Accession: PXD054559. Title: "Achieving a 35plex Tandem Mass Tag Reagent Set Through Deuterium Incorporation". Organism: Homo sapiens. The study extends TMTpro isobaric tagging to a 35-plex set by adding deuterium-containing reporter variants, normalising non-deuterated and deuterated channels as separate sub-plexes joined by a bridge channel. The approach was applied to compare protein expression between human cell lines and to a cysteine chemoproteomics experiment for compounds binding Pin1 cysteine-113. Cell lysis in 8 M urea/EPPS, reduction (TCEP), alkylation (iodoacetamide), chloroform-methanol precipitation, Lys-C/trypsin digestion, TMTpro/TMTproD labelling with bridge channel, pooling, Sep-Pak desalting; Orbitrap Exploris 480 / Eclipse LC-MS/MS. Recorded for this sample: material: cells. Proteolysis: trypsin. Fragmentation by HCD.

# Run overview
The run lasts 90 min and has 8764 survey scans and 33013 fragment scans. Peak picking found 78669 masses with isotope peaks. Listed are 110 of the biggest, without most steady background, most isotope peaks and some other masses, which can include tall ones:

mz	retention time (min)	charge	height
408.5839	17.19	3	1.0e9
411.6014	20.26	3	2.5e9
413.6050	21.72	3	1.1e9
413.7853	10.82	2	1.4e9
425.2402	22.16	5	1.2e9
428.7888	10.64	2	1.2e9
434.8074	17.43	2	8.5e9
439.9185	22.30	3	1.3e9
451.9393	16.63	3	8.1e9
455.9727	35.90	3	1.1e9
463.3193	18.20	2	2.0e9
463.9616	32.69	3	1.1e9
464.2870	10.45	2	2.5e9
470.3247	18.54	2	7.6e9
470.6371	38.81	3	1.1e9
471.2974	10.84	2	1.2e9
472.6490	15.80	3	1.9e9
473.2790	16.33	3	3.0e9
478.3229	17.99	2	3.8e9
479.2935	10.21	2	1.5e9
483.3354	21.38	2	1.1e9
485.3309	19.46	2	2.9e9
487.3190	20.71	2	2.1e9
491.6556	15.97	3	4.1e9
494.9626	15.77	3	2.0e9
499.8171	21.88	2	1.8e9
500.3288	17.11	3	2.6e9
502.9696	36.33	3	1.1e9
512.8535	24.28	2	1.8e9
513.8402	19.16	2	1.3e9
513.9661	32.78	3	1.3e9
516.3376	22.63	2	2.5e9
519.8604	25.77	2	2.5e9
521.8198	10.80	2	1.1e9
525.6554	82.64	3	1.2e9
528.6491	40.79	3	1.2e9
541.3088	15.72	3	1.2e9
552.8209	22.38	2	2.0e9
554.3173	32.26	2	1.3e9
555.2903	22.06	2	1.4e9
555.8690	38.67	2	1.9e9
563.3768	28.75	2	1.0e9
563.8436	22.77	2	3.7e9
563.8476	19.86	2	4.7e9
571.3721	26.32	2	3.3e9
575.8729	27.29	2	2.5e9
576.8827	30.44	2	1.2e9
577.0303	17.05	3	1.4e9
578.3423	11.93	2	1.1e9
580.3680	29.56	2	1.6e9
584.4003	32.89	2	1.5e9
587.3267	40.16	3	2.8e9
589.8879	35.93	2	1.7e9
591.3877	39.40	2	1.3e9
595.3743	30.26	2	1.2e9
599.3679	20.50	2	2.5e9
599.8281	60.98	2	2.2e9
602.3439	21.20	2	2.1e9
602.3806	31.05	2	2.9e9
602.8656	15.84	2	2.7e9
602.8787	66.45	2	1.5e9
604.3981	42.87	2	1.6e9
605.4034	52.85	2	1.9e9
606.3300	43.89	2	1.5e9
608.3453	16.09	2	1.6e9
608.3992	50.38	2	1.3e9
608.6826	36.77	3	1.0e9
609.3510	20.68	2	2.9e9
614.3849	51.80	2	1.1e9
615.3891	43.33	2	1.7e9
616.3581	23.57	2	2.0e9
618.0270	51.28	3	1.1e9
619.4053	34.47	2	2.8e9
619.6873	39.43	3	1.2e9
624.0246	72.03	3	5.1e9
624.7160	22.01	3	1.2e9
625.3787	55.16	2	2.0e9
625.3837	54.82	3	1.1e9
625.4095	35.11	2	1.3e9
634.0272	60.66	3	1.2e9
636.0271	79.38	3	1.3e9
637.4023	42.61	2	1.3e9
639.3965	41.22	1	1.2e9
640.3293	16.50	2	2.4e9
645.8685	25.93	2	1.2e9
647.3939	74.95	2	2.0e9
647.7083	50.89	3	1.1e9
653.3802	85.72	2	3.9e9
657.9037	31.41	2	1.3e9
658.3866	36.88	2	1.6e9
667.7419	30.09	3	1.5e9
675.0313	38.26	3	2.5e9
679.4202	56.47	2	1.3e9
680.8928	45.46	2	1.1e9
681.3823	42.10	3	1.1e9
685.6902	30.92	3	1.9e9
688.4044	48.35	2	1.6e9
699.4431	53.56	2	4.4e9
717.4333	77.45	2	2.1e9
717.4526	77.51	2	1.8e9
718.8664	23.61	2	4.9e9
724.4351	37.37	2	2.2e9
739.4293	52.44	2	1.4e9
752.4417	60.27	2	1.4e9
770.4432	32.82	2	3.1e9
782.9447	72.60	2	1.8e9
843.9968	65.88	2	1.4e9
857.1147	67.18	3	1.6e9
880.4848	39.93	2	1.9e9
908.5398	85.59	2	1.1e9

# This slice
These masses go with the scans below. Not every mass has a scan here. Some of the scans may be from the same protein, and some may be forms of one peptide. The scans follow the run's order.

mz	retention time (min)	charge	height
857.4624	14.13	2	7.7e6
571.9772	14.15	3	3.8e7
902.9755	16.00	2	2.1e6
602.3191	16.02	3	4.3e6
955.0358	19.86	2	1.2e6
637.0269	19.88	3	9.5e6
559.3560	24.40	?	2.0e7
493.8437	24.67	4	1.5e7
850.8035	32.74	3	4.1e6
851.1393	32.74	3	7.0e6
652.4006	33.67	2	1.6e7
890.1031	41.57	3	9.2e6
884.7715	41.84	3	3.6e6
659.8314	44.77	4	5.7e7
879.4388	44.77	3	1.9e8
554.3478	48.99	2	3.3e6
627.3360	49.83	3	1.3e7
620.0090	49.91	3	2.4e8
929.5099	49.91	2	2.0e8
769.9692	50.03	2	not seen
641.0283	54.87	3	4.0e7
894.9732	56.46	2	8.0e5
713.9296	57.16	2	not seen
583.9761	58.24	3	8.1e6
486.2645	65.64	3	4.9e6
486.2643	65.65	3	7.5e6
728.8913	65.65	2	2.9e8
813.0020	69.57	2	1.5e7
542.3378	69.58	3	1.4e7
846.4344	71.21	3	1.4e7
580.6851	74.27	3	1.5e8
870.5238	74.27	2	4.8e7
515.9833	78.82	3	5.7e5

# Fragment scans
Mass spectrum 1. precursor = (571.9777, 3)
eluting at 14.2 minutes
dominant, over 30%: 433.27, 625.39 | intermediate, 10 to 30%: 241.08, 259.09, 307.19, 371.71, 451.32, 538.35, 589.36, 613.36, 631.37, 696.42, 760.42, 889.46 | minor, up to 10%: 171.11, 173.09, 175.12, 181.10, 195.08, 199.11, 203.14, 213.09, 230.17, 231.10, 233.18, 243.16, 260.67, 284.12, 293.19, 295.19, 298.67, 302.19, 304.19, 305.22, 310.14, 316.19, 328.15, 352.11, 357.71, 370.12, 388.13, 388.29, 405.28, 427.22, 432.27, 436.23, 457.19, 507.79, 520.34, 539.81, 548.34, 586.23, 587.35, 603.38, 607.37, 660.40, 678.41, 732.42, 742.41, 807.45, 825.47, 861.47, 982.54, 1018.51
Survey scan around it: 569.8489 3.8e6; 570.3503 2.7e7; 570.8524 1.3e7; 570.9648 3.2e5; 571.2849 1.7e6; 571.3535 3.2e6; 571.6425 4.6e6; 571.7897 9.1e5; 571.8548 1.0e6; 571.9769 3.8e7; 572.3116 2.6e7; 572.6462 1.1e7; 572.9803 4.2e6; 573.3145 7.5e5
Annotated peaks: 451.32 -> y1 +K[+304.2071], 538.35 -> y2 +S, 625.39 -> y3 +S, 696.42 -> y4 +A, 825.47 -> y5 +E, 433.27 -> b1 +[+304.2071]-Q, 631.37 -> b3 +PT, 760.42 -> b4 +E, 889.46 -> b5 +E, 1018.51 -> b6 +E, 520.34 -> y2-H2O, 260.67 -> y2-H2O(2+), 607.37 -> y3-H2O, 304.19 -> y3-H2O(2+), 678.41 -> y4-H2O, 807.45 -> y5-H2O, 613.36 -> b3-H2O, 742.41 -> b4-H2O, 405.28 -> a1, 603.38 -> a3, 732.42 -> a4, 861.47 -> a5, 171.11 -> internal PT-CO, 181.10 -> internal PT-H2O, 199.11 -> internal PT, 213.09 -> internal TE-H2O, 231.10 -> internal TE, 241.08 -> internal EE-H2O, 259.09 -> internal EE, 310.14 -> internal PTE-H2O, 328.15 -> internal PTE, 370.12 -> internal EEE-H2O, 388.13 -> internal EEE, 457.19 -> internal PTEE, 586.23 -> internal PTEEE, 305.22 -> whole tag
Leading candidate: [+304.2071]-QPTEEEASSK[+304.2071]
Assignment confidence: 99%

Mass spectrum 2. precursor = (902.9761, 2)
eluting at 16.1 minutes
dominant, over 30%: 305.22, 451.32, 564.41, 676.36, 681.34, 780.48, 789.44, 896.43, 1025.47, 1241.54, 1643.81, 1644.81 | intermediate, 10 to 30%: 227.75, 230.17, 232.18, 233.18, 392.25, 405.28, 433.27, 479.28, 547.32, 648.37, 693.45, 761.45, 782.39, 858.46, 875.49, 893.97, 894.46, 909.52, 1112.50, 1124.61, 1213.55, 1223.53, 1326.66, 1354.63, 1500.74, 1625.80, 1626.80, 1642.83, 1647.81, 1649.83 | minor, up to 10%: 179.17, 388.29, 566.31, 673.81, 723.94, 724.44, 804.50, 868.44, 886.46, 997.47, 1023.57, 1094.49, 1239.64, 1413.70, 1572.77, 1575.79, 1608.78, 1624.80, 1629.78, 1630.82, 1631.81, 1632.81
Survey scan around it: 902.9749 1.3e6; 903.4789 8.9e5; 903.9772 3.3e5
Annotated peaks: 451.32 -> y1 +K[+304.2071], 564.41 -> y2 +I, 693.45 -> y3 +E, 780.48 -> y4 +S, 909.52 -> y5 +E, 1023.57 -> y6 +N, 1124.61 -> y7 +T, 1239.64 -> y8 +D, 1326.66 -> y9 +S, 1413.70 -> y10 +S, 392.25 -> b1 +[+304.2071]-S, 479.28 -> b2 +S, 566.31 -> b3 +S, 681.34 -> b4 +D, 782.39 -> b5 +T, 896.43 -> b6 +N, 1025.47 -> b7 +E, 1112.50 -> b8 +S, 1241.54 -> b9 +E, 1354.63 -> b10 +I, 1094.49 -> b8-H2O, 1223.53 -> b9-H2O, 868.44 -> a6, 997.47 -> a7, 1213.55 -> a9, 893.97 -> prec-H2O(2+), 894.46 -> prec-NH3(2+), 305.22 -> whole tag
Leading candidate: [+304.2071]-SSSDTNESEIK[+304.2071]
Assignment confidence: 99%

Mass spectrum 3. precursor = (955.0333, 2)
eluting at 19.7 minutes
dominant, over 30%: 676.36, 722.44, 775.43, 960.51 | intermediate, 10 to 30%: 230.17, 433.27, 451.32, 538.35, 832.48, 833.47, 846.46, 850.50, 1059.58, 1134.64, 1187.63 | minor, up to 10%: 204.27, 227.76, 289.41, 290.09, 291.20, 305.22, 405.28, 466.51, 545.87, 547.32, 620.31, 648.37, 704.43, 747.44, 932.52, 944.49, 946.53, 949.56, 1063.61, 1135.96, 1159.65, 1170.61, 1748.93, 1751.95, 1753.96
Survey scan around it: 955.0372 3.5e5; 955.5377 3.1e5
Annotated peaks: 451.32 -> y1 +K[+304.2071], 538.35 -> y2 +S, 722.44 -> y4 +PS, 850.50 -> y5 +Q, 949.56 -> y6 +V, 1063.61 -> y7 +N, 1134.64 -> y8 +A, 433.27 -> b1 +[+304.2071]-Q, 547.32 -> b2 +N, 676.36 -> b3 +E, 775.43 -> b4 +V, 846.46 -> b5 +A, 960.51 -> b6 +N, 1059.58 -> b7 +V, 1187.63 -> b8 +Q, 704.43 -> y4-H2O, 832.48 -> y5-H2O, 833.47 -> y5-NH3, 1170.61 -> b8-NH3, 405.28 -> a1, 648.37 -> a3, 747.44 -> a4, 932.52 -> a6, 946.53 -> prec-NH3(2+), 305.22 -> whole tag
Leading candidate: [+304.2071]-QNEVANVQPSSK[+304.2071]
Assignment confidence: 99%

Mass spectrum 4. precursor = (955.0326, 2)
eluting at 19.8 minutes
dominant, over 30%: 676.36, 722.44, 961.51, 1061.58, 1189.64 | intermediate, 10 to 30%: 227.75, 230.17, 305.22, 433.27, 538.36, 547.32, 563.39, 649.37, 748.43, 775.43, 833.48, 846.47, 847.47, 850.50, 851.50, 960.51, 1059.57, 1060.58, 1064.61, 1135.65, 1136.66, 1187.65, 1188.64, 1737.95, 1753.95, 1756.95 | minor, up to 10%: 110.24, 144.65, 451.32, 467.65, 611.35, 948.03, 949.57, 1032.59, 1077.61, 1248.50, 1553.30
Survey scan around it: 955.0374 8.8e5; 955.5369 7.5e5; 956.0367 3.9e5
The same precursor as scan 3 and at about the same time. The peaks in common include scan 3's b6, b7, b8, y1, y2, y4, y5 and y6.
Annotated peaks: 451.32 -> y1 +K[+304.2071], 538.36 -> y2 +S, 722.44 -> y4 +PS, 850.50 -> y5 +Q, 949.57 -> y6 +V, 433.27 -> b1 +[+304.2071]-Q, 547.32 -> b2 +N, 676.36 -> b3 +E, 775.43 -> b4 +V, 846.47 -> b5 +A, 960.51 -> b6 +N, 1059.57 -> b7 +V, 1187.65 -> b8 +Q, 833.48 -> y5-NH3, 305.22 -> whole tag
Leading candidate: [+304.2071]-QNEVANVQPSSK[+304.2071]
Assignment confidence: 99%

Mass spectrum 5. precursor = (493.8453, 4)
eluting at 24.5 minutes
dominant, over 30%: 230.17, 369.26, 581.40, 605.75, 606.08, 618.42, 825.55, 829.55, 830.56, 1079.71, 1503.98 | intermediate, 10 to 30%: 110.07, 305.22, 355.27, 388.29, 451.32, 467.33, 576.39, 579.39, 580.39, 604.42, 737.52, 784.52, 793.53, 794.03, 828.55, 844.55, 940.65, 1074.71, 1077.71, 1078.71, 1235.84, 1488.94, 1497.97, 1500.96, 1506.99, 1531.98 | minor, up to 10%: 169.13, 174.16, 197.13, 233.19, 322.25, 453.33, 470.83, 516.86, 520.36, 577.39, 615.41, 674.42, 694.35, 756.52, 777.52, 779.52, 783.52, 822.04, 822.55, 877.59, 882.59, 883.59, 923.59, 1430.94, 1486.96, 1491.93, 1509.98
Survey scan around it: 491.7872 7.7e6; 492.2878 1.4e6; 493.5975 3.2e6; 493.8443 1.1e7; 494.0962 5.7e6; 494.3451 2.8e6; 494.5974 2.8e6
Annotated peaks: 451.32 -> y1 +K[+304.2071], 940.65 -> y3 +GK[+304.2071], 470.83 -> y3(2+), 520.36 -> y4(2+) +V, 1235.84 -> y6 +PV, 618.42 -> y6(2+), 737.52 -> b1 +[+304.2071]-K[+304.2071], 369.26 -> b1(2+), 467.33 -> b3(2+) +PV, 516.86 -> b4(2+) +V, 305.22 -> whole tag
Leading candidate: [+304.2071]-K[+304.2071]PVVGK[+304.2071]K[+304.2071]
Assignment confidence: 90%

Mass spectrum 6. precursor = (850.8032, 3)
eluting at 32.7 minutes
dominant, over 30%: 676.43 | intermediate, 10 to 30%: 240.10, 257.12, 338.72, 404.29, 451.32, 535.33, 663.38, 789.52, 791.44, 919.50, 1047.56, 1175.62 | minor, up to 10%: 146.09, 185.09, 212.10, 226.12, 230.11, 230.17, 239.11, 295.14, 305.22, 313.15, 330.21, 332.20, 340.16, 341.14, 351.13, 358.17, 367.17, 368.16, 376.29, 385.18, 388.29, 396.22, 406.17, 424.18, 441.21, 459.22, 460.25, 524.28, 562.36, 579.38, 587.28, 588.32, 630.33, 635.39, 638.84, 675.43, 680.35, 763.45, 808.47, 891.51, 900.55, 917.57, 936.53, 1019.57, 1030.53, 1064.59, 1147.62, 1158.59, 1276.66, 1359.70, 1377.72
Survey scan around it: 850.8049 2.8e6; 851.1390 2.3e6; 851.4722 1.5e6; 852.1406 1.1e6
Annotated peaks: 451.32 -> y1 +K[+304.2071], 579.38 -> y2 +Q, 676.43 -> y3 +P, 338.72 -> y3(2+), 789.52 -> y4 +L, 917.57 -> y5 +Q, 404.29 -> b1 +[+304.2071]-V, 535.33 -> b2 +M, 663.38 -> b3 +Q, 791.44 -> b4 +Q, 919.50 -> b5 +Q, 1047.56 -> b6 +Q, 1175.62 -> b7 +Q, 1276.66 -> b8 +T, 1377.72 -> b9 +T, 562.36 -> y2-NH3, 330.21 -> y3-NH3(2+), 900.55 -> y5-NH3, 1030.53 -> b6-NH3, 1158.59 -> b7-NH3, 1359.70 -> b9-H2O, 376.29 -> a1, 635.39 -> a3, 763.45 -> a4, 891.51 -> a5, 1019.57 -> a6, 1147.62 -> a7, 212.10 -> internal QT-H2O, 226.12 -> internal PQ, 230.11 -> internal QT, 257.12 -> internal QQ, 340.16 -> internal QQT-H2O, 358.17 -> internal QQT, 385.18 -> internal QQQ, 459.22 -> internal QQTT, 305.22 -> whole tag
Leading candidate: [+304.2071]-VMQQQQQTTQQQLPQK[+304.2071]
Assignment confidence: 99%

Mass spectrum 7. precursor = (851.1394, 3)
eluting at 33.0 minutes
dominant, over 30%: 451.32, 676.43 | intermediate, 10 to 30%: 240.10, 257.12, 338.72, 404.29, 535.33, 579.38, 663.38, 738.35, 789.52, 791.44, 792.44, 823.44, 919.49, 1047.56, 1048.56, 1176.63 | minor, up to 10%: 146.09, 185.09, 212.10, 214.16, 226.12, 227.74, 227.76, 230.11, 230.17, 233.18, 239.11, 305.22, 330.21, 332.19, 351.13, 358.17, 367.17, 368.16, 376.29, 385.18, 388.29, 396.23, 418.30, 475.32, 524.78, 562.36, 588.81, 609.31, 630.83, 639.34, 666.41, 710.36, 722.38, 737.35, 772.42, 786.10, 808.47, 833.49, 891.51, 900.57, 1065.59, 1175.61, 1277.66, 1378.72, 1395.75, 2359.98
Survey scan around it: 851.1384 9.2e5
Annotated peaks: 451.32 -> y1 +K[+304.2071], 579.38 -> y2 +Q, 676.43 -> y3 +P, 338.72 -> y3(2+), 789.52 -> y4 +L, 404.29 -> b1 +[+304.2071]-V, 535.33 -> b2 +M, 663.38 -> b3 +Q, 791.44 -> b4 +Q, 919.49 -> b5 +Q, 1047.56 -> b6 +Q, 1175.61 -> b7 +Q, 562.36 -> y2-NH3, 330.21 -> y3-NH3(2+), 376.29 -> a1, 891.51 -> a5, 212.10 -> internal QT-H2O, 226.12 -> internal PQ, 230.11 -> internal QT, 257.12 -> internal QQ, 358.17 -> internal QQT, 385.18 -> internal QQQ, 305.22 -> whole tag, 792.44 -> b4 13C, 1048.56 -> b6 13C
Leading candidate: [+304.2071]-VMQQQQQTTQQQLPQK[+304.2071] picked at isotope +1
Assignment confidence: 85%

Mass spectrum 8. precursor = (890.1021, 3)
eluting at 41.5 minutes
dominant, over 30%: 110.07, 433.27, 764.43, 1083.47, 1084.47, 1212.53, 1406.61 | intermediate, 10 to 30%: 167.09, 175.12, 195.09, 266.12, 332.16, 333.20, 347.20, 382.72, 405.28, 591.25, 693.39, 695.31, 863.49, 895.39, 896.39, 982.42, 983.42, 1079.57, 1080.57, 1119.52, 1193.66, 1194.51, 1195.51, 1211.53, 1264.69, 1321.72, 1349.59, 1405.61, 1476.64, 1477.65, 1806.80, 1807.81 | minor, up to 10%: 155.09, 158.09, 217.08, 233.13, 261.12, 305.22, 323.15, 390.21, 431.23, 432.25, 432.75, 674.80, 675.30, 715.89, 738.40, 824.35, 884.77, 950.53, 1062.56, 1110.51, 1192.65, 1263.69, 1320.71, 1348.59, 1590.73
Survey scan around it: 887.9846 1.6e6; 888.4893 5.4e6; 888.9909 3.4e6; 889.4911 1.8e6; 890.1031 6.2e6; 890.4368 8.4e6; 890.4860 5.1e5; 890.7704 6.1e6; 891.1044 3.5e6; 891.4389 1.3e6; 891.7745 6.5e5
Annotated peaks: 175.12 -> y1 +R, 390.21 -> y4 +GTG, 695.31 -> y6 +SW[+31.9898], 824.35 -> y7 +E, 895.39 -> y8 +A, 982.42 -> y9 +S, 1083.47 -> y10 +T, 1211.53 -> y11 +Q, 1348.59 -> y12 +H, 674.80 -> y12(2+), 1405.61 -> y13 +G, 1476.64 -> y14 +A, 433.27 -> b1 +[+304.2071]-Q, 693.39 -> b3 +PY, 764.43 -> b4 +A, 863.49 -> b5 +V, 950.53 -> b6 +S, 1079.57 -> b7 +E, 1192.65 -> b8 +L, 1263.69 -> b9 +A, 1320.71 -> b10 +G, 158.09 -> y1-NH3, 591.25 -> y5-NH3, 1194.51 -> y11-NH3, 405.28 -> a1, 167.09 -> internal GH-CO, 195.09 -> internal GH, 217.08 -> internal SE, 233.13 -> internal PY-CO, 261.12 -> internal PY, 266.12 -> internal HQ, 323.15 -> internal GHQ, 332.16 -> internal PYA, 431.23 -> internal PYAV, 110.07 -> imm(H), 305.22 -> whole tag, 675.30 -> y12(2+) 13C, 896.39 -> y8 13C, 983.42 -> y9 13C, 1080.57 -> b7 13C, 1084.47 -> y10 13C, 1195.51 -> y11-NH3 13C
Leading candidate: [+304.2071]-QPYAVSELAGHQTSAESW[+31.9898]GTGR
Assignment confidence: 90%

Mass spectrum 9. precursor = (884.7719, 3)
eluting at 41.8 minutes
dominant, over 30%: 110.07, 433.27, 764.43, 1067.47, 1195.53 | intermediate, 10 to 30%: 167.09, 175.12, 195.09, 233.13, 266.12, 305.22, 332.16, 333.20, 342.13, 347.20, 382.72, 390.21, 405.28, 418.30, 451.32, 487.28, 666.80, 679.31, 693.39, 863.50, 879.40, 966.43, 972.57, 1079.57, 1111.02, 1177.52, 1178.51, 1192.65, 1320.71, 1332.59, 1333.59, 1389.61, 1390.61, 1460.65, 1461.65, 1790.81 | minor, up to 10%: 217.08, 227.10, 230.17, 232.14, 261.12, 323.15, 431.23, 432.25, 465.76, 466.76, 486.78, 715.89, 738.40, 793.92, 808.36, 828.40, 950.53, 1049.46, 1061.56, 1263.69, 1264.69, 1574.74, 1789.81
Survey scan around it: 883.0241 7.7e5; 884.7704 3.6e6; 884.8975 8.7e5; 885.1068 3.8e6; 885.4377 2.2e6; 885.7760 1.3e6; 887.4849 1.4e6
Relative to scan 8, the neutral mass is about 15.99 Da lighter. Recurring here: that scan's b5, b6, b7, b8, b9, b10, y1 and y4. Moved by the same mass: that scan's y6 to 679.31, y7 to 808.36, y8 to 879.40, y9 to 966.43, y10 to 1067.47.
Annotated peaks: 175.12 -> y1 +R, 232.14 -> y2 +G, 390.21 -> y4 +GT, 679.31 -> y6 +SW[+15.9949], 808.36 -> y7 +E, 879.40 -> y8 +A, 966.43 -> y9 +S, 1067.47 -> y10 +T, 1195.53 -> y11 +Q, 1332.59 -> y12 +H, 666.80 -> y12(2+), 1389.61 -> y13 +G, 1460.65 -> y14 +A, 1789.81 -> y17 +SEL, 433.27 -> b1 +[+304.2071]-Q, 693.39 -> b3 +PY, 764.43 -> b4 +A, 863.50 -> b5 +V, 950.53 -> b6 +S, 1079.57 -> b7 +E, 1192.65 -> b8 +L, 1263.69 -> b9 +A, 1320.71 -> b10 +G, 1049.46 -> y10-H2O, 1177.52 -> y11-H2O, 1178.51 -> y11-NH3, 1061.56 -> b7-H2O, 405.28 -> a1, 167.09 -> internal GH-CO, 195.09 -> internal GH, 217.08 -> internal SE, 233.13 -> internal PY-CO, 261.12 -> internal PY, 266.12 -> internal HQ, 323.15 -> internal GHQ, 332.16 -> internal PYA, 431.23 -> internal PYAV, 110.07 -> imm(H), 305.22 -> whole tag, 1264.69 -> b9 13C, 1333.59 -> y12 13C, 1390.61 -> y13 13C, 1461.65 -> y14 13C, 1790.81 -> y17 13C
Leading candidate: [+304.2071]-QPYAVSELAGHQTSAESW[+15.9949]GTGR
Assignment confidence: 75%

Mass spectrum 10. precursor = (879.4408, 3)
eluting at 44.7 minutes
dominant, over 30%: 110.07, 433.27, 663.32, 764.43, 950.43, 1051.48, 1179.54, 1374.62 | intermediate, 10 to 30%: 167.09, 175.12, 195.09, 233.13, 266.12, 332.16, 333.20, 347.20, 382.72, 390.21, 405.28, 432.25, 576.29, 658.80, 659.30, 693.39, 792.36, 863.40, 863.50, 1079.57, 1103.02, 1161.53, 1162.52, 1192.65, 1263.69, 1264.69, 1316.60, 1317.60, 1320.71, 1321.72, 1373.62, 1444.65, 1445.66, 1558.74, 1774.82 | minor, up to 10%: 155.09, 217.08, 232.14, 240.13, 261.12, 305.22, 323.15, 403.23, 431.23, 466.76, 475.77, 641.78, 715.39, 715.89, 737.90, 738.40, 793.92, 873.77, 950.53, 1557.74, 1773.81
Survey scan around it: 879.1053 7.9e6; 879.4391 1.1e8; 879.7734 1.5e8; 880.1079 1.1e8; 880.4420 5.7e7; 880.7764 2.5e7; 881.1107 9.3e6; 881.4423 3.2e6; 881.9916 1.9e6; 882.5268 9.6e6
Against scan 8, the neutral mass is about 31.98 Da lighter. Shared peaks include scan 8's b5, b6, b7, b8, b9, b10, y1 and y4. Moved by the same mass: scan 8's y6 to 663.32, y7 to 792.36, y8 to 863.40, y9 to 950.43, y10 to 1051.48.
Annotated peaks: 175.12 -> y1 +R, 232.14 -> y2 +G, 390.21 -> y4 +GT, 576.29 -> y5 +W, 663.32 -> y6 +S, 332.16 -> y6(2+), 792.36 -> y7 +E, 863.40 -> y8 +A, 950.43 -> y9 +S, 1051.48 -> y10 +T, 1179.54 -> y11 +Q, 1316.60 -> y12 +H, 658.80 -> y12(2+), 1373.62 -> y13 +G, 1444.65 -> y14 +A, 1557.74 -> y15 +L, 1773.81 -> y17 +SE, 433.27 -> b1 +[+304.2071]-Q, 693.39 -> b3 +PY, 764.43 -> b4 +A, 863.50 -> b5 +V, 950.53 -> b6 +S, 1079.57 -> b7 +E, 1192.65 -> b8 +L, 1263.69 -> b9 +A, 1320.71 -> b10 +G, 1161.53 -> y11-H2O, 1162.52 -> y11-NH3, 405.28 -> a1, 873.77 -> prec-NH3(3+), 167.09 -> internal GH-CO, 195.09 -> internal GH, 217.08 -> internal SE, 233.13 -> internal PY-CO, 261.12 -> internal PY, 266.12 -> internal HQ, 323.15 -> internal GHQ, 431.23 -> internal PYAV, 110.07 -> imm(H), 305.22 -> whole tag, 659.30 -> y12(2+) 13C, 1264.69 -> b9 13C, 1317.60 -> y12 13C, 1321.72 -> b10 13C, 1374.62 -> y13 13C, 1445.66 -> y14 13C, 1558.74 -> y15 13C, 1774.82 -> y17 13C
Leading candidate: [+304.2071]-QPYAVSELAGHQTSAESWGTGR
Assignment confidence: 99%

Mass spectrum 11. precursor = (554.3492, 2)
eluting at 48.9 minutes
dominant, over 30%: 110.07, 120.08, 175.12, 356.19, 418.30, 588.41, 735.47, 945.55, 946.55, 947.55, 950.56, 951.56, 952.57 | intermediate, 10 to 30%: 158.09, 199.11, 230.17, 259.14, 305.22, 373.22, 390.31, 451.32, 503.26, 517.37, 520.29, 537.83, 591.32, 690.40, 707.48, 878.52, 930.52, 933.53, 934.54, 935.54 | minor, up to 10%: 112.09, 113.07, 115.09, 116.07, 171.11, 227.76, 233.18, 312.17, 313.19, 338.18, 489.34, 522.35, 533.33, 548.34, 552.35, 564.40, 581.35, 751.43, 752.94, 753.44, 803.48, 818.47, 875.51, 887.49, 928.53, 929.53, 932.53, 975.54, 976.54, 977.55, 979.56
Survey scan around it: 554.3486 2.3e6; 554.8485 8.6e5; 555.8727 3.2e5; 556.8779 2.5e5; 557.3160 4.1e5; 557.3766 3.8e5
Annotated peaks: 175.12 -> y1 +R, 373.22 -> y3 +PT, 520.29 -> y4 +F, 591.32 -> y5 +A, 690.40 -> y6 +V, 418.30 -> b1 +[+304.2071]-L, 517.37 -> b2 +V, 588.41 -> b3 +A, 735.47 -> b4 +F, 158.09 -> y1-NH3, 259.14 -> y2-NH3, 356.19 -> y3-NH3, 503.26 -> y4-NH3, 390.31 -> a1, 707.48 -> a4, 112.09 -> imm(R-NH3), 120.08 -> imm(F), 305.22 -> whole tag
Leading candidate: [+304.2071]-LVAFPTR
Assignment confidence: 98%

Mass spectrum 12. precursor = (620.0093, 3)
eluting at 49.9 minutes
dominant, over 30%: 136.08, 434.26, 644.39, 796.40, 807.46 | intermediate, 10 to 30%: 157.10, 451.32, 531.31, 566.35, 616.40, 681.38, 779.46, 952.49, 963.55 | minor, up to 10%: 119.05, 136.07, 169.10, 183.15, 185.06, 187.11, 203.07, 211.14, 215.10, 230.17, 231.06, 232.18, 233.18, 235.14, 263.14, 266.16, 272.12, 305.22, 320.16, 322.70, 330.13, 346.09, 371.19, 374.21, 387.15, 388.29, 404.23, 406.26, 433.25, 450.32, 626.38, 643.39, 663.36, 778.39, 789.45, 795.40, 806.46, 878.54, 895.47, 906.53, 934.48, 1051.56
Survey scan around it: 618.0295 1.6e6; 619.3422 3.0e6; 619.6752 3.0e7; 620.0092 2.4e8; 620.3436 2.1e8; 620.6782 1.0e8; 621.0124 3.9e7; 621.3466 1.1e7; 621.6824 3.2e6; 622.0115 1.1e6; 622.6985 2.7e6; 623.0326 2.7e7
Annotated peaks: 451.32 -> y1 +K[+304.2071], 566.35 -> y2 +D, 681.38 -> y3 +D, 796.40 -> y4 +D, 895.47 -> y5 +V, 952.49 -> y6 +G, 1051.56 -> y7 +V, 434.26 -> b1 +[+304.2071]-E, 531.31 -> b2 +P, 644.39 -> b3 +L, 807.46 -> b4 +Y, 906.53 -> b5 +V, 963.55 -> b6 +G, 663.36 -> y3-H2O, 778.39 -> y4-H2O, 934.48 -> y6-H2O, 626.38 -> b3-H2O, 789.45 -> b4-H2O, 406.26 -> a1, 616.40 -> a3, 779.46 -> a4, 878.54 -> a5, 157.10 -> internal VG, 183.15 -> internal PL-CO, 187.11 -> internal VD-CO, 203.07 -> internal DD-CO, 211.14 -> internal PL, 215.10 -> internal VD, 231.06 -> internal DD, 235.14 -> internal YV-CO, 263.14 -> internal YV, 272.12 -> internal GVD, 320.16 -> internal YVG, 330.13 -> internal VDD, 346.09 -> internal DDD, 371.19 -> internal VGVD, 374.21 -> internal PLY, 387.15 -> internal GVDD, 136.08 -> imm(Y), 305.22 -> whole tag
Leading candidate: [+304.2071]-EPLYVGVDDDK[+304.2071]
Assignment confidence: 99%

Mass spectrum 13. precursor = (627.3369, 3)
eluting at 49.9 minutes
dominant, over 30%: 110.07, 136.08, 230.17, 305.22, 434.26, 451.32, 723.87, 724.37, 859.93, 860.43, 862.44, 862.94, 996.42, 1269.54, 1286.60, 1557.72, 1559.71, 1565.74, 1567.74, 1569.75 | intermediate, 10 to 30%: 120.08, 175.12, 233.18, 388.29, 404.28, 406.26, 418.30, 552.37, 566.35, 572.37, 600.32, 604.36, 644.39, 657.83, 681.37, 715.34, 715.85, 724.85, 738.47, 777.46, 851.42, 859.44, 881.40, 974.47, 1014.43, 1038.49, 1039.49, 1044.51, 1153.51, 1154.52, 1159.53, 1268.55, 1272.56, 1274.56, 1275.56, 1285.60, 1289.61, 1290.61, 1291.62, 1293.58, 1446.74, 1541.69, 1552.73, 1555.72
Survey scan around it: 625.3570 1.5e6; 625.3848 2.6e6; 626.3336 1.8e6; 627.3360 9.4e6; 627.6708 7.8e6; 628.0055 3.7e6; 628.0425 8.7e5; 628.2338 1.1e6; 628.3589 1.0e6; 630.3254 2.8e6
Compared with scan 12, this peptide measures about 21.98 Da heavier. Shared peaks include scan 12's b1, b3, y1, y2 and y3. Shifted by that mass: scan 12's y6 to 974.47.
Annotated peaks: 451.32 -> y1 +K[+304.2071], 566.35 -> y2 +D, 681.37 -> y3 +D, 974.47 -> y6 +GVD[+21.9819], 1446.74 -> y10, 723.87 -> y10(2+), 434.26 -> b1 +[+304.2071]-E, 644.39 -> b3 +PL, 406.26 -> a1, 136.08 -> imm(Y), 305.22 -> whole tag
Leading candidate: [+304.2071]-EPLYVGVDDDK[+304.2071] with a sodium ion in place of a proton (+21.982 Da); the site is not settled
Assignment confidence: 90%

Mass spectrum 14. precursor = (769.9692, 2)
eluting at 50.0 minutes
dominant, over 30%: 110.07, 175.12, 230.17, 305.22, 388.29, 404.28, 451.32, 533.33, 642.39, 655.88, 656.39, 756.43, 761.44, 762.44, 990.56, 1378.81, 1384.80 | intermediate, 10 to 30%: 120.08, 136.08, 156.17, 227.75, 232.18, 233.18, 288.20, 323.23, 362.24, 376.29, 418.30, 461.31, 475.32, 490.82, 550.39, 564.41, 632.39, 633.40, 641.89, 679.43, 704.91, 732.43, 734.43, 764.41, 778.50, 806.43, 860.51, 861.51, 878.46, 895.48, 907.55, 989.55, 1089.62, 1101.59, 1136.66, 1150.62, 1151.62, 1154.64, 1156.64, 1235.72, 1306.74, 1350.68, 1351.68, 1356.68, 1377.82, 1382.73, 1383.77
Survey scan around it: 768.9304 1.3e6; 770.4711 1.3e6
Annotated peaks: 451.32 -> y1 +K[+304.2071], 550.39 -> y2 +V, 679.43 -> y3 +E, 778.50 -> y4 +V, 907.55 -> y5 +E, 404.28 -> b1 +[+304.2071]-V, 533.33 -> b2 +E, 632.39 -> b3 +V, 761.44 -> b4 +E, 860.51 -> b5 +V, 989.55 -> b6 +E, 376.29 -> a1, 305.22 -> whole tag
Leading candidate: [+304.2071]-VEVEVEVK[+304.2071]
Assignment confidence: 99%

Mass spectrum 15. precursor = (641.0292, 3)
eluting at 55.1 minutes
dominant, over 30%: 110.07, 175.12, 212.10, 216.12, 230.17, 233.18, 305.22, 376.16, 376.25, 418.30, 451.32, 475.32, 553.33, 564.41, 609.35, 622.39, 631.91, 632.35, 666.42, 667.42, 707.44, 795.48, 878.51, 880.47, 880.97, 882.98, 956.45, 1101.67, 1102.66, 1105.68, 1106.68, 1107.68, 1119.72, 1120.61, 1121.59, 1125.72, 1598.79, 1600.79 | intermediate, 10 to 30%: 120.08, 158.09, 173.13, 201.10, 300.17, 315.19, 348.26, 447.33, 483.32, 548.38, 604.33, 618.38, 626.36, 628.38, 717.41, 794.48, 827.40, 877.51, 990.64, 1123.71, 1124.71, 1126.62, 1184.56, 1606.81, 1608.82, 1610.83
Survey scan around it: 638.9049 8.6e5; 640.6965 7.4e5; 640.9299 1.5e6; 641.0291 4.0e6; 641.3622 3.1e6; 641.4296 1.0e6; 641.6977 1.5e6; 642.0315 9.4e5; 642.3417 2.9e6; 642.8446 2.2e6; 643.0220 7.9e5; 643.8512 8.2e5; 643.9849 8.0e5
Annotated peaks: 175.12 -> y1 +R, 827.40 -> y6, 956.45 -> y7 +E, 1184.56 -> y9 +LD, 483.32 -> b3(2+) +[+304.2071]-K[+304.2071]LD, 158.09 -> y1-NH3, 376.16 -> y2-NH3, 305.22 -> whole tag
Leading candidate: [+304.2071]-K[+304.2071]LDELYGTW[+31.9898]R
Assignment confidence: 40%

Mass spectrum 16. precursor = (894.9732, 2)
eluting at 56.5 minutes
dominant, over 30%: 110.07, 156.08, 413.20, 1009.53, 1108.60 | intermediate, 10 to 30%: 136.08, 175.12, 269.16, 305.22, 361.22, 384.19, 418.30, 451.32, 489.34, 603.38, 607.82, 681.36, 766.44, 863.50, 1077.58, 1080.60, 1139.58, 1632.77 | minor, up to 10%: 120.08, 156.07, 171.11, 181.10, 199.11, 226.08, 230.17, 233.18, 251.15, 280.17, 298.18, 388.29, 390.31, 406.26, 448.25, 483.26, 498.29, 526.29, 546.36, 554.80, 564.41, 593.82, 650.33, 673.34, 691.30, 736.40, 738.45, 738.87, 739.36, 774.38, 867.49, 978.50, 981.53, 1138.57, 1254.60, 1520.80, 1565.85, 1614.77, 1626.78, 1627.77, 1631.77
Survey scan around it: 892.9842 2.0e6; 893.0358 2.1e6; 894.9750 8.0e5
Annotated peaks: 156.08 -> y1 +H, 269.16 -> y2 +I, 384.19 -> y3 +D, 483.26 -> y4 +V, 681.36 -> y6 +PT, 418.30 -> b1 +[+304.2071]-L, 489.34 -> b2 +A, 546.36 -> b3 +G, 603.38 -> b4 +G, 766.44 -> b5 +Y, 1009.53 -> b7 +EN, 1108.60 -> b8 +V, 1520.80 -> b12, 251.15 -> y2-H2O, 390.31 -> a1, 738.45 -> a5, 981.53 -> a7, 1080.60 -> a8, 171.11 -> internal PT-CO, 181.10 -> internal PT-H2O, 199.11 -> internal PT, 280.17 -> internal VPT-H2O, 298.18 -> internal VPT, 413.20 -> internal PTVD, 526.29 -> internal PTVDI, 110.07 -> imm(H), 136.08 -> imm(Y), 305.22 -> whole tag
Leading candidate: [+304.2071]-LAGGYENVPTVDIH
Assignment confidence: 99%

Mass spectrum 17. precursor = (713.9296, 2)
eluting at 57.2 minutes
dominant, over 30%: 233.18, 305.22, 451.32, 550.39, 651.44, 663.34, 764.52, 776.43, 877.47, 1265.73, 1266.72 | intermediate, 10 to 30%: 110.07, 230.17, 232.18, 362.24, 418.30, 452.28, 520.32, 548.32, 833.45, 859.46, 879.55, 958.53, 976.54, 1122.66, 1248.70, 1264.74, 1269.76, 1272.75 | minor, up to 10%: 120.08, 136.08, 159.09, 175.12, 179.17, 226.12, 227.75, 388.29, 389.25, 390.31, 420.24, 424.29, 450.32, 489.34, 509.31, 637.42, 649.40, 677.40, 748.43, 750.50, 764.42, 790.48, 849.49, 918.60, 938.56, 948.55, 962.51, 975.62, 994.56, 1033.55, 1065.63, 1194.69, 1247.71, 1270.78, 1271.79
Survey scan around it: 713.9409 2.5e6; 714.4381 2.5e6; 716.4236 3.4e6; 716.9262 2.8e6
Annotated peaks: 451.32 -> y1 +K[+304.2071], 550.39 -> y2 +V, 651.44 -> y3 +T, 764.52 -> y4 +L, 879.55 -> y5 +D, 1065.63 -> y6 +W, 362.24 -> b1 +[+304.2071]-G, 548.32 -> b2 +W, 663.34 -> b3 +D, 776.43 -> b4 +L, 877.47 -> b5 +T, 976.54 -> b6 +V, 859.46 -> b5-H2O, 958.53 -> b6-H2O, 520.32 -> a2, 748.43 -> a4, 849.49 -> a5, 948.55 -> a6, 159.09 -> imm(W), 305.22 -> whole tag
Leading candidate: [+304.2071]-GWDLTVK[+304.2071]
Assignment confidence: 99%

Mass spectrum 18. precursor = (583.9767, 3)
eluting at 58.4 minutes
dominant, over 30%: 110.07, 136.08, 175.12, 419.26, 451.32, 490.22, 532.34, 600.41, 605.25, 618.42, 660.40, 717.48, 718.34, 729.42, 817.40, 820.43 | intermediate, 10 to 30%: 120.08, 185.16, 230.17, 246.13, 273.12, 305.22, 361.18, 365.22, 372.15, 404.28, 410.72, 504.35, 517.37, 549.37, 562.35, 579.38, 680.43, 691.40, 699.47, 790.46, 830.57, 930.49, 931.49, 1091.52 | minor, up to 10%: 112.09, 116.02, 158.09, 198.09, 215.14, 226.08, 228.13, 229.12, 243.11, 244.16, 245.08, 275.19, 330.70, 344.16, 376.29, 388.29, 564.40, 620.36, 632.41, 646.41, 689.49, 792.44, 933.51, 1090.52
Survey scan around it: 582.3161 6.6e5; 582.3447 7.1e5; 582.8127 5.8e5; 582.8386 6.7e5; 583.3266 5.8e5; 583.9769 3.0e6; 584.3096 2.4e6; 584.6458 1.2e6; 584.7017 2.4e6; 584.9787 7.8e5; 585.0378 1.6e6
Annotated peaks: 175.12 -> y1 +R, 361.18 -> y3 +AD, 490.22 -> y4 +E, 605.25 -> y5 +D, 718.34 -> y6 +I, 817.40 -> y7 +V, 930.49 -> y8 +L, 1090.52 -> y9 +C[+57.0215], 419.26 -> b1 +[+304.2071]-N, 532.34 -> b2 +L, 660.40 -> b3 +Q, 820.43 -> b4 +C[+57.0215], 933.51 -> b5 +L, 158.09 -> y1-NH3, 273.12 -> y2-NH3, 344.16 -> y3-NH3, 504.35 -> a2, 632.41 -> a3, 792.44 -> a4, 229.12 -> internal ID, 245.08 -> internal DE, 112.09 -> imm(R-NH3), 305.22 -> whole tag
Leading candidate: [+304.2071]-NLQC[+57.0215]LVIDEADR
Assignment confidence: 99%

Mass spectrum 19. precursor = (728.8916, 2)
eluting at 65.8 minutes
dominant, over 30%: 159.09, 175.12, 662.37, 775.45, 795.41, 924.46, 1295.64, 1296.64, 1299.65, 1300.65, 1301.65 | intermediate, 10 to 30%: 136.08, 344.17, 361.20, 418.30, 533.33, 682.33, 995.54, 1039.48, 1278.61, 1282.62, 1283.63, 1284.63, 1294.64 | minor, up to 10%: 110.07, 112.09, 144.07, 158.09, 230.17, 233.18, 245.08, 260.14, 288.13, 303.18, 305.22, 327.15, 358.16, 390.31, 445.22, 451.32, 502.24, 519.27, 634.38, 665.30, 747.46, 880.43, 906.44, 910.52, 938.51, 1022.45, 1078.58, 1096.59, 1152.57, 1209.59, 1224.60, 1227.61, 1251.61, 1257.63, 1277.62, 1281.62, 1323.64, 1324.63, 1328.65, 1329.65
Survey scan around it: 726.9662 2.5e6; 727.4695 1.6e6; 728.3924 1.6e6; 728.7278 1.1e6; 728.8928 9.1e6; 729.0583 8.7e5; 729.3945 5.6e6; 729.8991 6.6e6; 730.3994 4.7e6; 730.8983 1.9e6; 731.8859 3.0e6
Annotated peaks: 175.12 -> y1 +R, 361.20 -> y2 +W, 519.27 -> y4 +GT, 260.14 -> y4(2+), 682.33 -> y5 +Y, 795.41 -> y6 +L, 924.46 -> y7 +E, 1039.48 -> y8 +D, 418.30 -> b1 +[+304.2071]-L, 533.33 -> b2 +D, 662.37 -> b3 +E, 775.45 -> b4 +L, 938.51 -> b5 +Y, 995.54 -> b6 +G, 1096.59 -> b7 +T, 158.09 -> y1-NH3, 344.17 -> y2-NH3, 445.22 -> y3-NH3, 502.24 -> y4-NH3, 665.30 -> y5-NH3, 906.44 -> y7-H2O, 1022.45 -> y8-NH3, 1078.58 -> b7-H2O, 390.31 -> a1, 634.38 -> a3, 747.46 -> a4, 910.52 -> a5, 245.08 -> internal DE, 288.13 -> internal TW, 358.16 -> internal DEL, 112.09 -> imm(R-NH3), 136.08 -> imm(Y), 159.09 -> imm(W), 305.22 -> whole tag
Leading candidate: [+304.2071]-LDELYGTWR
Assignment confidence: 99%

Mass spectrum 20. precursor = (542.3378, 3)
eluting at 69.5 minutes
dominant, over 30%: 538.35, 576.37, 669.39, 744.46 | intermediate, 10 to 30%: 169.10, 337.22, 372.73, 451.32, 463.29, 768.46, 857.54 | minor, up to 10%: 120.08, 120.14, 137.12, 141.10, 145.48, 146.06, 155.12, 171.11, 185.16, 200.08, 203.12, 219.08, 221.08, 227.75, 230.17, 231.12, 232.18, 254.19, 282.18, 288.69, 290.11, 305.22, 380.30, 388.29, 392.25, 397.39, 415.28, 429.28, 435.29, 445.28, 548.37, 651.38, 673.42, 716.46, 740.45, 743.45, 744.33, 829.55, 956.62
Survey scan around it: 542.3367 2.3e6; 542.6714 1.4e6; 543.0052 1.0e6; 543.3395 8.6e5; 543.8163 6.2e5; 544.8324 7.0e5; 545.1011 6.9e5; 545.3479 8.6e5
Annotated peaks: 451.32 -> y1 +K[+304.2071], 538.35 -> y2 +S, 669.39 -> y3 +M, 768.46 -> y4 +V, 392.25 -> b1 +[+304.2071]-S, 463.29 -> b2 +A, 576.37 -> b3 +L, 673.42 -> b4 +P, 744.46 -> b5 +A, 857.54 -> b6 +L, 956.62 -> b7 +V, 651.38 -> y3-H2O, 445.28 -> b2-H2O, 435.29 -> a2, 548.37 -> a3, 716.46 -> a5, 829.55 -> a6, 141.10 -> internal PA-CO, 169.10 -> internal PA, 203.12 -> internal VM-CO, 219.08 -> internal MS, 231.12 -> internal VM, 282.18 -> internal ALP, 305.22 -> whole tag
Leading candidate: [+304.2071]-SALPALVMSK[+304.2071]
Assignment confidence: 99%

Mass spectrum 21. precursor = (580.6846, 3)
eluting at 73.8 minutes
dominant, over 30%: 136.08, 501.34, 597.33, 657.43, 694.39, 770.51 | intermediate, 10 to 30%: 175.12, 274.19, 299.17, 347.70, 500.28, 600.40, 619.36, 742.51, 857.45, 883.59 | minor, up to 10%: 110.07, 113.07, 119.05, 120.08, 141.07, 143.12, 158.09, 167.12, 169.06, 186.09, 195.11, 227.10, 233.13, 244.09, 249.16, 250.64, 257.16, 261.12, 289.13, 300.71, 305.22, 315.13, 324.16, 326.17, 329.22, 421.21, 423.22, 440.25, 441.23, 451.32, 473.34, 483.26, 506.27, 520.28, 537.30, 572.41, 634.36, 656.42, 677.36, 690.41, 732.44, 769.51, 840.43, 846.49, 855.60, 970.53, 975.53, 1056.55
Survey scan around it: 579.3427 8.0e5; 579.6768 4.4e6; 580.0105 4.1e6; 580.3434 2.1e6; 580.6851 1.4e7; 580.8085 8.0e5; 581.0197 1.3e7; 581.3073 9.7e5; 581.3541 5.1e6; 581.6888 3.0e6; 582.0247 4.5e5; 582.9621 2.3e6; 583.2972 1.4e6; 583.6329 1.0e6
Annotated peaks: 175.12 -> y1 +R, 274.19 -> y2 +V, 500.28 -> y4 +PE, 250.64 -> y4(2+), 597.33 -> y5 +P, 299.17 -> y5(2+), 694.39 -> y6 +P, 347.70 -> y6(2+), 857.45 -> y7 +Y, 970.53 -> y8 +I, 501.34 -> b2 +[+304.2071]-PV, 600.40 -> b3 +V, 657.43 -> b4 +G, 770.51 -> b5 +I, 883.59 -> b6 +I, 158.09 -> y1-NH3, 257.16 -> y2-NH3, 483.26 -> y4-NH3, 677.36 -> y6-NH3, 840.43 -> y7-NH3, 473.34 -> a2, 572.41 -> a3, 742.51 -> a5, 855.60 -> a6, 167.12 -> internal PP-CO, 195.11 -> internal PP, 227.10 -> internal PE, 233.13 -> internal YP-CO, 261.12 -> internal YP, 324.16 -> internal PPE, 326.17 -> internal PEV, 421.21 -> internal PPPE, 423.22 -> internal PPEV, 520.28 -> internal PPPEV, 136.08 -> imm(Y), 305.22 -> whole tag
Leading candidate: [+304.2071]-PVVGIIYPPPEVR
Assignment confidence: 99%

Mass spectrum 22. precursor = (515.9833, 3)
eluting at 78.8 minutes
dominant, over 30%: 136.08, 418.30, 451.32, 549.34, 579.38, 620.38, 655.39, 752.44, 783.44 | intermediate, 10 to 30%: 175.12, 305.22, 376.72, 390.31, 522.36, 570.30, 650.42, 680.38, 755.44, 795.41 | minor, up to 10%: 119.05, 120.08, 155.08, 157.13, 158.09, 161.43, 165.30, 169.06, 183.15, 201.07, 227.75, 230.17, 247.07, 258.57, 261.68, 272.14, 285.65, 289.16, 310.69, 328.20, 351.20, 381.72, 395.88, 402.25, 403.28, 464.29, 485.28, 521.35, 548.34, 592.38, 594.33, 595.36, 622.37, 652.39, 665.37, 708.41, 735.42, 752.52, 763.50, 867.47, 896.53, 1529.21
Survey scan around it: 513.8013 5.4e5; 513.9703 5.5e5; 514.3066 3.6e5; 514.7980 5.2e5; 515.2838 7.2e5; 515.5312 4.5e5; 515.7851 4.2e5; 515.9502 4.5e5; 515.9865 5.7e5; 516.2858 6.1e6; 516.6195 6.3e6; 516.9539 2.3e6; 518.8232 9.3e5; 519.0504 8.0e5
Annotated peaks: 451.32 -> y1 +K[+304.2071], 522.36 -> y2 +A, 261.68 -> y2(2+), 579.38 -> y3 +G, 650.42 -> y4 +A, 763.50 -> y5 +L, 418.30 -> b1 +[+304.2071]-L, 549.34 -> b2 +M, 620.38 -> b3 +A, 783.44 -> b4 +Y, 896.53 -> b5 +L, 390.31 -> a1, 521.35 -> a2, 592.38 -> a3, 755.44 -> a4, 136.08 -> imm(Y), 305.22 -> whole tag
Leading candidate: [+304.2071]-LMAYLAGAK[+304.2071]
Assignment confidence: 99%

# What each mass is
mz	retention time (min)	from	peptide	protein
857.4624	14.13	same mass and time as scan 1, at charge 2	[+304.2071]-QPTEEEASSK[+304.2071]	SF3A1
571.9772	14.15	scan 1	[+304.2071]-QPTEEEASSK[+304.2071]	SF3A1
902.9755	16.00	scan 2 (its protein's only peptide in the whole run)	[+304.2071]-SSSDTNESEIK[+304.2071]	RRM2B (rests on one peptide)
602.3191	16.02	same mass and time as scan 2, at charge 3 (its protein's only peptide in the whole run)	[+304.2071]-SSSDTNESEIK[+304.2071]	RRM2B (rests on one peptide)
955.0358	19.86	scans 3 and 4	[+304.2071]-QNEVANVQPSSK[+304.2071]	PAXIP1
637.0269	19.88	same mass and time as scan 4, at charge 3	[+304.2071]-QNEVANVQPSSK[+304.2071]	PAXIP1
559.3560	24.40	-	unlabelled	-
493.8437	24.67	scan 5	[+304.2071]-K[+304.2071]PVVGK[+304.2071]K[+304.2071]	RPL4
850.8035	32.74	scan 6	[+304.2071]-VMQQQQQTTQQQLPQK[+304.2071]	SF3A1
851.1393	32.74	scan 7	[+304.2071]-VMQQQQQTTQQQLPQK[+304.2071] picked at isotope +1	SF3A1
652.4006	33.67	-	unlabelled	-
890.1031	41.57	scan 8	[+304.2071]-QPYAVSELAGHQTSAESW[+31.9898]GTGR	RPL4
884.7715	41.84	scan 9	[+304.2071]-QPYAVSELAGHQTSAESW[+15.9949]GTGR (uncertain)	RPL4, if the peptide is right
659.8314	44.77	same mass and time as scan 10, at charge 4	[+304.2071]-QPYAVSELAGHQTSAESWGTGR	RPL4
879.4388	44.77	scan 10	[+304.2071]-QPYAVSELAGHQTSAESWGTGR	RPL4
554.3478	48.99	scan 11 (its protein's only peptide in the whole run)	[+304.2071]-LVAFPTR	GET1 (rests on one peptide)
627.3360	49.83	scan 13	[+304.2071]-EPLYVGVDDDK[+304.2071] with a sodium ion in place of a proton (+21.982 Da) (unlocalised)	DDX18
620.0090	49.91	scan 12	[+304.2071]-EPLYVGVDDDK[+304.2071]	DDX18
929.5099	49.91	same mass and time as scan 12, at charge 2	[+304.2071]-EPLYVGVDDDK[+304.2071]	DDX18
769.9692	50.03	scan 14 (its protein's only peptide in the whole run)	[+304.2071]-VEVEVEVK[+304.2071]	ZFP91 (rests on one peptide)
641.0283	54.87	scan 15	[+304.2071]-K[+304.2071]LDELYGTW[+31.9898]R (only a guess)	RPL4, if the peptide is right
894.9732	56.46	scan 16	[+304.2071]-LAGGYENVPTVDIH	PLOD3
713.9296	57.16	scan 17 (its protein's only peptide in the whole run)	[+304.2071]-GWDLTVK[+304.2071]	ISG15 (rests on one peptide)
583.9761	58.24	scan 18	[+304.2071]-NLQC[+57.0215]LVIDEADR	DDX18
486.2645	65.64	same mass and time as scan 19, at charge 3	[+304.2071]-LDELYGTWR	RPL4
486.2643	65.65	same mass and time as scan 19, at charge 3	[+304.2071]-LDELYGTWR	RPL4
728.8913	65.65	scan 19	[+304.2071]-LDELYGTWR	RPL4
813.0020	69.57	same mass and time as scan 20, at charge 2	[+304.2071]-SALPALVMSK[+304.2071]	RPL4
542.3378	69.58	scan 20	[+304.2071]-SALPALVMSK[+304.2071]	RPL4
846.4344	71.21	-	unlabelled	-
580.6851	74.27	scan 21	[+304.2071]-PVVGIIYPPPEVR	SF3A1
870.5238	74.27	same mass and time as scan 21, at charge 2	[+304.2071]-PVVGIIYPPPEVR	SF3A1
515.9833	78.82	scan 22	[+304.2071]-LMAYLAGAK[+304.2071]	PAXIP1

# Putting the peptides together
- Scans 1, 6, 7 and 21: 3 peptides of Splicing factor 3A subunit 1 (SF3A1, Q15459). These scans cover residues 21-30, 38-50 and 116-131 of its 793 residues.
- Scans 3, 4 and 22: 2 peptides of PAX-interacting protein 1 (PAXIP1, Q6ZW49). These scans cover residues 726-734 and 836-847 of its 1069 residues.
- Scans 5, 8, 10, 19 and 20: 4 peptides of Large ribosomal subunit protein uL4 (RPL4, P36578). These scans cover residues 50-71, 131-140, 260-268 and 375-381 of its 427 residues. Scans 9 and 15 may belong here too.
- Scans 12, 13 and 18: 2 peptides of ATP-dependent RNA helicase DDX18 (DDX18, Q9NVP1). These scans cover residues 326-337 and 382-392 of its 670 residues.